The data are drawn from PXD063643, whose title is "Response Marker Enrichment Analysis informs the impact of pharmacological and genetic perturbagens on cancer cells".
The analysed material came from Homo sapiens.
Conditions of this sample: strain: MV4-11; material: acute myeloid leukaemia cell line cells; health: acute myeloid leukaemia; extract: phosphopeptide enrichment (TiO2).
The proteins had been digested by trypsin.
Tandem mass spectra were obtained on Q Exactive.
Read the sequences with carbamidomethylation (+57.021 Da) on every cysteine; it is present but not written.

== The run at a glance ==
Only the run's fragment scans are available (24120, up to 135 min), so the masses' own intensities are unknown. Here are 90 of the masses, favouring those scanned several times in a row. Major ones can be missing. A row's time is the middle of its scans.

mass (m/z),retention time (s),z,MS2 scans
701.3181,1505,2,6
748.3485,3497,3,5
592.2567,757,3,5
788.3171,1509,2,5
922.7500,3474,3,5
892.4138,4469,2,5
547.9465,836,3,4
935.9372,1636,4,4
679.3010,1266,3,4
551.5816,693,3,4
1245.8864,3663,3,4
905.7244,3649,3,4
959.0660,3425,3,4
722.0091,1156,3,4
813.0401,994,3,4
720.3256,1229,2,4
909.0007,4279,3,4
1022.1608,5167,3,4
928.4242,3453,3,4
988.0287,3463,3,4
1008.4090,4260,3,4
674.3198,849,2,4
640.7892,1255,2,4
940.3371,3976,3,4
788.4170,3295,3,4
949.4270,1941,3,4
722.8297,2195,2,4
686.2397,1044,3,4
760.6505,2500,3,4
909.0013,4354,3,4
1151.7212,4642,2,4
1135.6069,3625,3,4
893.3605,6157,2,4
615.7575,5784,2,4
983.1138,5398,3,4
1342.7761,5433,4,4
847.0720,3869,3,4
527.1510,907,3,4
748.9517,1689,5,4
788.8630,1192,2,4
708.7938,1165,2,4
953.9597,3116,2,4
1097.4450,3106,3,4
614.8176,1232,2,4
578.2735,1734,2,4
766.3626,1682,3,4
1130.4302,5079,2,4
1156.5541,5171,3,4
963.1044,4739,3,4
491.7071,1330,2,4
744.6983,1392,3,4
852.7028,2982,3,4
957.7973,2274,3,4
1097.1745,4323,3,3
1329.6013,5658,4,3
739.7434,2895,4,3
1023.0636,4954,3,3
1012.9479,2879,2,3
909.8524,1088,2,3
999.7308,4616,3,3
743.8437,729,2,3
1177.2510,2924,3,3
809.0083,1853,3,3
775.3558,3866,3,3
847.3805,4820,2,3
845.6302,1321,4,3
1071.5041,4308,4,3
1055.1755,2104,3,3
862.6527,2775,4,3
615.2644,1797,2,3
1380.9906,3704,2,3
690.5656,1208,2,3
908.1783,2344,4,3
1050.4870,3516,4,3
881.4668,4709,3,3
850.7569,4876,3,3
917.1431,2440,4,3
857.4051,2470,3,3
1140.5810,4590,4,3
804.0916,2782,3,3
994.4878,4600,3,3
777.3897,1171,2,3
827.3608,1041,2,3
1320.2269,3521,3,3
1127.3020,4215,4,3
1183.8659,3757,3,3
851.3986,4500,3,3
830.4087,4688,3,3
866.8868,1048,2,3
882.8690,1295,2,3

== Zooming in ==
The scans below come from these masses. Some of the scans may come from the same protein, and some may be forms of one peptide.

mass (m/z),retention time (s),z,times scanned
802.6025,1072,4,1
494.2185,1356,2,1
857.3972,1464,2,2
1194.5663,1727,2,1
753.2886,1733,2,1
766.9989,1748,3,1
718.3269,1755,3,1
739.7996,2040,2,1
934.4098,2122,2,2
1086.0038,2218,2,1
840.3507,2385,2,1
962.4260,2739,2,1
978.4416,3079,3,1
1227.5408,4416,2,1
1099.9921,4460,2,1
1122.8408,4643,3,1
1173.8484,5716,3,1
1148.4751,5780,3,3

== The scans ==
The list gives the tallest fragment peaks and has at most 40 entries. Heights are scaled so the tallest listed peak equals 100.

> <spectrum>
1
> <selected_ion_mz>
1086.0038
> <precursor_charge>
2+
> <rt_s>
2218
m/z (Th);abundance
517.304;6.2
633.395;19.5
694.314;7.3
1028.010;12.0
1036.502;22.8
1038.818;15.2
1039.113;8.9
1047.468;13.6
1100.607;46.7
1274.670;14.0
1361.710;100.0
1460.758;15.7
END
First choice: TGSS(+79.97)PNSVSSSPTNSAITQLR
Chance of being right: 60%
Lower-ranked matches: TGS(+79.97)SPNSVSSSPTNSAITQLR [15%]; TGSSPNS(+79.97)VSSSPTNSAITQLR [5%]; T(+79.97)GSSPNSVSSSPTNSAITQLR [5%]
Marked peaks, assuming the first:
517.304 y4
1100.607 y10
1274.670 y12
1361.710 y13
1460.758 y14

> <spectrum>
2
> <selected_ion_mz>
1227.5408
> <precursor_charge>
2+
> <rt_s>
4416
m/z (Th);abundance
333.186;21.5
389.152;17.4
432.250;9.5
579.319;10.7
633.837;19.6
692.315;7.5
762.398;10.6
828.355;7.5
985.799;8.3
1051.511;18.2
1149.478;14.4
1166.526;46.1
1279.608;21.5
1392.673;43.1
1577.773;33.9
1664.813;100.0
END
First choice: LCDFGVSGQLIDSMANS(+79.97)FVGTR
Chance of being right: 75%
Lower-ranked matches: LCDFGVSGQLIDS(+79.97)MANSFVGTR [20%]
Marked peaks, assuming the first:
333.186 y3
432.250 y4
579.319 y5
1149.478 y10
389.152 b3
692.315 b6
1392.673 b13
762.398 y7-H3PO4
1051.511 y10-H3PO4
1166.526 y11-H3PO4
1279.608 y12-H3PO4
1577.773 y15-H3PO4
1664.813 y16-H3PO4

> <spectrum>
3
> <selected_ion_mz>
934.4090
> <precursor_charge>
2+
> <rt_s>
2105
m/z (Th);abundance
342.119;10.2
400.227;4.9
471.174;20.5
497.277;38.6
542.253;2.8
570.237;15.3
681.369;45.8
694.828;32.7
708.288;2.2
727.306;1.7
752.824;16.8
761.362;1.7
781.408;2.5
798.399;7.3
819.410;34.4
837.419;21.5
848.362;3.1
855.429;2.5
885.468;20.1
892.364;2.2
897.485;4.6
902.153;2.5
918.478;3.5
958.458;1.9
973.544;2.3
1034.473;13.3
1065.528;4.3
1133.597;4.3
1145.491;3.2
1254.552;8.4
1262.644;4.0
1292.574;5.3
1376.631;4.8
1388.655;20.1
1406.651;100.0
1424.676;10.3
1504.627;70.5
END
First choice: SYIPDEEVSS(+79.97)PSPPQR
Chance of being right: 95%
Lower-ranked matches: nothing close
Marked peaks:
400.227 y3
497.277 y4
681.369 y6
848.362 y7
1034.473 y9
1292.574 y11
1504.627 y13
752.824 y13++
837.419 y8-H3PO4
1065.528 y10-H3PO4
1145.491 y10-H2O
1406.651 y13-H3PO4
471.174 PDEE internal
570.237 PDEEV internal

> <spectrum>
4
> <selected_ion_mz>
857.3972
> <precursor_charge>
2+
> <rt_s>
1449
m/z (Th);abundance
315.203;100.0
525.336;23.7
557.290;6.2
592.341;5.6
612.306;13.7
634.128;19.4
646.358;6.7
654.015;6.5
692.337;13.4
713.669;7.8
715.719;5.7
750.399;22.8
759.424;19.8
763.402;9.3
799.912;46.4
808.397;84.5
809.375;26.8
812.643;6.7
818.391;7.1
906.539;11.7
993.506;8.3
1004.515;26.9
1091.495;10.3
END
First choice: TLNAET(+79.97)PKSS(+79.97)PLPAK
Chance of being right: 60%
Lower-ranked matches: T(+79.97)LNAETPKSS(+79.97)PLPAK [20%]
Marked peaks, assuming the first:
315.203 y3
525.336 y5
692.337 y6
1004.515 y9
906.539 y9-H3PO4
612.306 b6-H3PO4
1091.495 b10-H3PO4
808.397 precursor-H3PO4++

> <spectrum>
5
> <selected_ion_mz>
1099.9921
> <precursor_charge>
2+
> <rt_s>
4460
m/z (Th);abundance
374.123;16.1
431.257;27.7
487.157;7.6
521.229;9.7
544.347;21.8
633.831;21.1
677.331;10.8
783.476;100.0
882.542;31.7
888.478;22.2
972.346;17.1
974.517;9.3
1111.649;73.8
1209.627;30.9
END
First choice: EDEMEENLTQVGS(+79.97)ILGNLK
Chance of being right: 90%
Lower-ranked matches: nothing close
Marked peaks:
431.257 y4
544.347 y5
1209.627 y11
374.123 b3
783.476 y8-H3PO4
882.542 y9-H3PO4
1111.649 y11-H3PO4
487.157 b4-H2O
972.346 b8-H2O

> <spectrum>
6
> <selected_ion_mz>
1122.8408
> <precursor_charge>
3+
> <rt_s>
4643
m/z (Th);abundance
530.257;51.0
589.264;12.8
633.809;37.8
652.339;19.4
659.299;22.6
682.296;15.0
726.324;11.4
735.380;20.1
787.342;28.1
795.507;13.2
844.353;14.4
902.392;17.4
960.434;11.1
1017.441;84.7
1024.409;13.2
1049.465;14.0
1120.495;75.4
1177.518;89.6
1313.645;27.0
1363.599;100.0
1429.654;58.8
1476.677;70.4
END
First choice: RSDAEEVDFAGWLCSTIGLNQPST(+79.97)PTHAAGV
Chance of being right: 80%
Lower-ranked matches: RSDAEEVDFAGWLCSTIGLNQPS(+79.97)TPTHAAGV [5%]
Marked peaks, assuming the first:
652.339 y7
1017.441 y10
1429.654 y14
902.392 b8
1049.465 b9
1120.495 b10
1177.518 b11
589.264 b11++
1363.599 b12
682.296 b12++
1476.677 b13
735.380 y8-H3PO4
960.434 b17-H2O++

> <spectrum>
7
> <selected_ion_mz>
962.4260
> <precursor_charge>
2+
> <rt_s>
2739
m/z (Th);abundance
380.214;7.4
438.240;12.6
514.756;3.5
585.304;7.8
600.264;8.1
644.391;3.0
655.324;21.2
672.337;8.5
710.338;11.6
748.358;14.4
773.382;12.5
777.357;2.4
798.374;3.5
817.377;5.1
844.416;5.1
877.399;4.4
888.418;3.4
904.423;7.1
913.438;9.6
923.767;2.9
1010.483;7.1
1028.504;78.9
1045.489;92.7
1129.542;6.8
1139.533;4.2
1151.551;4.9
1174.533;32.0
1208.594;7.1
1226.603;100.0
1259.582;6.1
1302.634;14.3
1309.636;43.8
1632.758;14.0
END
First choice: TAESQT(+79.97)PTPSATSFFSGK
Chance of being right: 99%
Lower-ranked matches: nothing close
Marked peaks:
438.240 y4
585.304 y5
672.337 y6
773.382 y7
844.416 y8
1028.504 y10
514.756 y10++
1129.542 y11
1226.603 y12
1010.483 y10-H2O
1208.594 y12-H2O
1309.636 y13-H3PO4
655.324 y13-H3PO4++
600.264 b6-H3PO4
798.374 b8-H3PO4
913.438 precursor-H3PO4++

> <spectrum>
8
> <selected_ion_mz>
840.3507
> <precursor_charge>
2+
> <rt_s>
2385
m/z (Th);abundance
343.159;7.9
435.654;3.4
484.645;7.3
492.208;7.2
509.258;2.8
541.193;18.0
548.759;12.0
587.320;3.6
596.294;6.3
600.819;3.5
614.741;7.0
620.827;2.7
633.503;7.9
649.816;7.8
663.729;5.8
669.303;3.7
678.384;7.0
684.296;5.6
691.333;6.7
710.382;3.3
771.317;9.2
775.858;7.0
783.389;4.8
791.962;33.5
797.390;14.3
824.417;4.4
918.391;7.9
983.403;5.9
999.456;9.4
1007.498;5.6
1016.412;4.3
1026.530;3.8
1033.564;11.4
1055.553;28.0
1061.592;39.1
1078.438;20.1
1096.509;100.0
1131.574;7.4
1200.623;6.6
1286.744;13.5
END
First choice: SNT(+79.97)PS(+79.97)PLNLSSTSSK
Chance of being right: 30%
Lower-ranked matches: S(+79.97)NTPS(+79.97)PLNLSSTSSK [15%]; S(+79.97)NT(+79.97)PSPLNLSSTSSK [15%]
Marked peaks, assuming the first:
509.258 y5
596.294 y6
1033.564 y10

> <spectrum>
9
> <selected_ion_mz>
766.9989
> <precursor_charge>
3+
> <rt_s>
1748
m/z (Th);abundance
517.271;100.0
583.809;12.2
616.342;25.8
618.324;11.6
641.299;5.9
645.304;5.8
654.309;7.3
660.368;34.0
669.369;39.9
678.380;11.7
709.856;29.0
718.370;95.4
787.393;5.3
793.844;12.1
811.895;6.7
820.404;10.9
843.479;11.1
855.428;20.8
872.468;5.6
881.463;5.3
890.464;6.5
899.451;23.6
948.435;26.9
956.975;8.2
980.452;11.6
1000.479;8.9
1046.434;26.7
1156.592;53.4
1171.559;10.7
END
First choice: DSSDSADGRAT(+79.97)PSENLVPSSAR
Chance of being right: 45%
Lower-ranked matches: DSSDS(+79.97)ADGRATPSENLVPSSAR [5%]
Marked peaks, assuming the first:
517.271 y5
616.342 y6
843.479 y8
1156.592 y11
855.428 y17-H3PO4++

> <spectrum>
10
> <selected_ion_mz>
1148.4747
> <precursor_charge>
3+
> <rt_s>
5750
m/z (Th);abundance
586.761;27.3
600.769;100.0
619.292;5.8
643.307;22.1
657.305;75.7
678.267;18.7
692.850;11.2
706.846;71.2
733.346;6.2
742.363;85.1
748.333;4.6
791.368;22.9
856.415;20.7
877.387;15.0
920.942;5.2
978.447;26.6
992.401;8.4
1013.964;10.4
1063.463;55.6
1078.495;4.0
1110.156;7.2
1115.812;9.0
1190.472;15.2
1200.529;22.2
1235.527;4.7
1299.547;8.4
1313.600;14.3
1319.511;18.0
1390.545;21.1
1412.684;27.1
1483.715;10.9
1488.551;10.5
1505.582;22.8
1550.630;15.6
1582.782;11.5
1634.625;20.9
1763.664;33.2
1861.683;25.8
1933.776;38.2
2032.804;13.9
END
First choice: no peptide assigned

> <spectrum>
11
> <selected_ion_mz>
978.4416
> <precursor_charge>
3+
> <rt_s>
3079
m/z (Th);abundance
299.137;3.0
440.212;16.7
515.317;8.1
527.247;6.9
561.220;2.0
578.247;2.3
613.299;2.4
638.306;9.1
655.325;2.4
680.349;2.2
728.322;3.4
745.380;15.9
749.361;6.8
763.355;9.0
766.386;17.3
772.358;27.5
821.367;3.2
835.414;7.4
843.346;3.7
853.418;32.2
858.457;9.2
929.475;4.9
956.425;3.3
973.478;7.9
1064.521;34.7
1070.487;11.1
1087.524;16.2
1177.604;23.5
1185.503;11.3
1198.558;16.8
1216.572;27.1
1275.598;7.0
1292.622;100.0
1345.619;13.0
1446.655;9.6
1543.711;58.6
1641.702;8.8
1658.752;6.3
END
First choice: KFTNFQSPNIDPTEENDLDDSLS(+79.97)VK
Chance of being right: 50%
Lower-ranked matches: KFTNFQSPNIDPTEENDLDDS(+79.97)LSVK [45%]
Marked peaks, assuming the first:
613.299 y5
728.322 y6
843.346 y7
956.425 y8
1185.503 y10
1641.702 y14
766.386 b6
853.418 b7
1064.521 b9
1177.604 b10
1292.622 b11
515.317 y5-H3PO4
745.380 y7-H3PO4
858.457 y8-H3PO4
973.478 y9-H3PO4
1087.524 y10-H3PO4
1216.572 y11-H3PO4
1345.619 y12-H3PO4
1446.655 y13-H3PO4
1543.711 y14-H3PO4
772.358 y14-H3PO4++
1658.752 y15-H3PO4
749.361 b6-NH3
835.414 b7-H2O
1275.598 b11-NH3
638.306 b11-NH3++
299.137 SPN internal
440.212 PNID internal

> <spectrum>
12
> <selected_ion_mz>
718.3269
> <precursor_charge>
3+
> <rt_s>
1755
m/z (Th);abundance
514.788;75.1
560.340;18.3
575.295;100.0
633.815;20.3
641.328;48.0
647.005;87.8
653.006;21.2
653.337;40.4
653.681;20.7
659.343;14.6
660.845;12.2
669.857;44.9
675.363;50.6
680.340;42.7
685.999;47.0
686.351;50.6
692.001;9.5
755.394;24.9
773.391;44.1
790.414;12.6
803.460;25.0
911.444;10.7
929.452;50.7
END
First choice: RYPSS(+79.97)ISSS(+79.97)PQKDLTQAK
Chance of being right: 30%
Lower-ranked matches: RYPS(+79.97)SISSS(+79.97)PQKDLTQAK [25%]; RYPSSIS(+79.97)SS(+79.97)PQKDLTQAK [10%]; RYPSS(+79.97)ISS(+79.97)SPQKDLTQAK [5%]
Marked peaks, assuming the first:
560.340 y5
675.363 y6
803.460 y7
514.788 y9++
686.351 b6-H3PO4
773.391 b7-H3PO4

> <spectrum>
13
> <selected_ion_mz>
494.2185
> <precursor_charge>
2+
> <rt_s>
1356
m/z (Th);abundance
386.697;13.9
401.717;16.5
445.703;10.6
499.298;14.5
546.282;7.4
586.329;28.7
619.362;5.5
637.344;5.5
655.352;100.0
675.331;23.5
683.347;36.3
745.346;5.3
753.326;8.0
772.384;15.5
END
First choice: FSS(+79.97)SVPQR
Chance of being right: 85%
Lower-ranked matches: nothing close
Marked peaks:
499.298 y4
586.329 y5
753.326 y6
655.352 y6-H3PO4

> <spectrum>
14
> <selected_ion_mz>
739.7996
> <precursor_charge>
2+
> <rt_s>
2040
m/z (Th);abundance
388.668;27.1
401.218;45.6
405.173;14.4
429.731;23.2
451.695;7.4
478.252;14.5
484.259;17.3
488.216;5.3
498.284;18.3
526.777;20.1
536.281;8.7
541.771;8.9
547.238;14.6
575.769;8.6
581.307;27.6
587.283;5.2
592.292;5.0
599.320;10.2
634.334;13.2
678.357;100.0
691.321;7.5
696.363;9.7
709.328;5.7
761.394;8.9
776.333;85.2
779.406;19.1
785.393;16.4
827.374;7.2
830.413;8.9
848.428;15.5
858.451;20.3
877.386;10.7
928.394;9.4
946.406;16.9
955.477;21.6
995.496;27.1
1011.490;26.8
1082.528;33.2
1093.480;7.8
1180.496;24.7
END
First choice: VTSFS(+79.97)TPPT(+79.97)PER
Chance of being right: 90%
Lower-ranked matches: nothing close
Marked peaks:
401.218 y3
776.333 y6
388.668 y6++
877.386 y7
484.259 y4-H3PO4
581.307 y5-H3PO4
678.357 y6-H3PO4
779.406 y7-H3PO4
946.406 y8-H3PO4
1093.480 y9-H3PO4
547.238 y9-H3PO4++
1180.496 y10-H3PO4

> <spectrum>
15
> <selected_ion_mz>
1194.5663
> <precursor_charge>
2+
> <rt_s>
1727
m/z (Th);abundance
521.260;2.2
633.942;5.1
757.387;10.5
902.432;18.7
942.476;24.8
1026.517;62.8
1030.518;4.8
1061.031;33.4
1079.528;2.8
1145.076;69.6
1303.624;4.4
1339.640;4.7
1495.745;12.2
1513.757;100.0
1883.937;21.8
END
First choice: APS(+79.97)PAPSSVPLGSEKPSNVSQDR picked at isotope +1
Chance of being right: 90%
Lower-ranked matches: nothing close
Marked peaks:
902.432 y8
1030.518 y9
1303.624 y12
1513.757 y14
757.387 y14++
1883.937 y18
942.476 y18++
1026.517 y20++
1495.745 y14-H2O
1061.031 y21-H3PO4++
1145.076 precursor-H3PO4++

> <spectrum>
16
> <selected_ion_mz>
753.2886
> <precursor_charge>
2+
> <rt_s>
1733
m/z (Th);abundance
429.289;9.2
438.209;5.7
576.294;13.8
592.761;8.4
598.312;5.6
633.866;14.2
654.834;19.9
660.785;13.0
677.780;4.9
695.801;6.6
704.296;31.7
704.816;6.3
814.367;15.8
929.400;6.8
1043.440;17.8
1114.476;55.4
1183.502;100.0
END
First choice: SHS(+79.97)ANDSEEFFR
Chance of being right: 90%
Lower-ranked matches: S(+79.97)HSANDSEEFFR [10%]
Marked peaks, assuming the first:
814.367 y6
929.400 y7
1043.440 y8
1114.476 y9
1183.502 y10-H3PO4
660.785 y11-H3PO4++
704.296 precursor-H3PO4++

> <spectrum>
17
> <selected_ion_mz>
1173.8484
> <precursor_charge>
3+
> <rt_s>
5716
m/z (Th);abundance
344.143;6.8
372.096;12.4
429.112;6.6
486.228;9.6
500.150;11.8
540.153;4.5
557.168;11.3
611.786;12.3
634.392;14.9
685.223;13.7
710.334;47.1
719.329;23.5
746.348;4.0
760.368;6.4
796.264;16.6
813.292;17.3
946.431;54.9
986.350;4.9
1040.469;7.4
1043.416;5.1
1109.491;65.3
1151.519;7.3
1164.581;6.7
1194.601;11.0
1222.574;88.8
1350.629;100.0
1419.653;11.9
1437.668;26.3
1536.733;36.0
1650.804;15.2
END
First choice: AEERPTFDYLQSVLDDFYTAT(+79.97)EGQYQQQP
Chance of being right: 35%
Lower-ranked matches: AEERPTFDYLQSVLDDFYT(+79.97)ATEGQYQQQP [35%]; AEERPTFDYLQSVLDDFY(+79.97)TATEGQYQQQP [10%]; AEERPTFDYLQSVLDDFYTATEGQY(+79.97)QQQP [5%]
Marked peaks, assuming the first:
486.228 b4
946.431 b8
1109.491 b9
1222.574 b10
611.786 b10++
1350.629 b11
1437.668 b12
719.329 b12++
1536.733 b13
1419.653 b12-H2O
710.334 b12-H2O++
760.368 b13-NH3++
344.143 LDD internal

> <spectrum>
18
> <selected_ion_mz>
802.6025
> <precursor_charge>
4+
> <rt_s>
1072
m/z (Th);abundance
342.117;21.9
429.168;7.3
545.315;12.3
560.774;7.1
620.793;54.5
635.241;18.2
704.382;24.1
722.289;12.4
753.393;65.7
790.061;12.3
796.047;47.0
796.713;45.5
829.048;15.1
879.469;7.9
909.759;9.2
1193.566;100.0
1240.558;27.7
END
First choice: not identified

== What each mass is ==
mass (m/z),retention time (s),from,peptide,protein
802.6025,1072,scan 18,not assigned,-
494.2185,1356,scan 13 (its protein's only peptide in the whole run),FSS(+79.97)SVPQR,NRK (rests on one peptide)
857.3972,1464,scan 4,TLNAET(+79.97)PKSS(+79.97)PLPAK (uncertain),"MEPCE, if the peptide is right"
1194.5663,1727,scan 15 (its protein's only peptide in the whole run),APS(+79.97)PAPSSVPLGSEKPSNVSQDR picked at isotope +1,ANKRD17 (rests on one peptide)
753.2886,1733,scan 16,SHS(+79.97)ANDSEEFFR (site uncertain),KIAA0930
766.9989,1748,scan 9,DSSDSADGRAT(+79.97)PSENLVPSSAR (only a guess),"CPSF7, if the peptide is right"
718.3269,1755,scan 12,RYPSS(+79.97)ISSS(+79.97)PQKDLTQAK (only a guess),"UBAP2L, if the peptide is right"
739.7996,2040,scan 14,VTSFS(+79.97)TPPT(+79.97)PER,KIAA0930
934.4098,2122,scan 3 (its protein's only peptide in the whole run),SYIPDEEVSS(+79.97)PSPPQR,IGF2BP2 (rests on one peptide)
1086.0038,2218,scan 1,TGSS(+79.97)PNSVSSSPTNSAITQLR (site uncertain),ZEB2
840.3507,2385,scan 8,SNT(+79.97)PS(+79.97)PLNLSSTSSK (only a guess),"ZEB2, if the peptide is right"
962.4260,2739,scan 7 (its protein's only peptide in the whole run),TAESQT(+79.97)PTPSATSFFSGK,ADAR (rests on one peptide)
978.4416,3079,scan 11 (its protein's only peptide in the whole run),KFTNFQSPNIDPTEENDLDDSLS(+79.97)VK (site uncertain),AFTPH (rests on one peptide)
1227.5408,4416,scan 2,LCDFGVSGQLIDSMANS(+79.97)FVGTR (site uncertain),MAP2K1 (or a close relative)
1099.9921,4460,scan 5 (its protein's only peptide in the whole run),EDEMEENLTQVGS(+79.97)ILGNLK,SNAP23 (rests on one peptide)
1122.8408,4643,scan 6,RSDAEEVDFAGWLCSTIGLNQPST(+79.97)PTHAAGV (site uncertain),MAP2K1
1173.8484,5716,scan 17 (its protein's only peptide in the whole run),AEERPTFDYLQSVLDDFYTAT(+79.97)EGQYQQQP (site uncertain),LYN (rests on one peptide)
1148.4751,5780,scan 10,not assigned,-

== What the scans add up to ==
- Scans 2 and 6: 2 peptides of Dual specificity mitogen-activated protein kinase kinase 1 (MAP2K1, Q02750). These scans cover residues 206-227 and 363-393 of its 393 residues. 1 of the peptides could also come from a close relative.
- Scans 14 and 16: 2 peptides of Uncharacterized protein KIAA0930 (KIAA0930, Q6ICG6). These scans cover residues 285-296 and 322-333 of its 404 residues.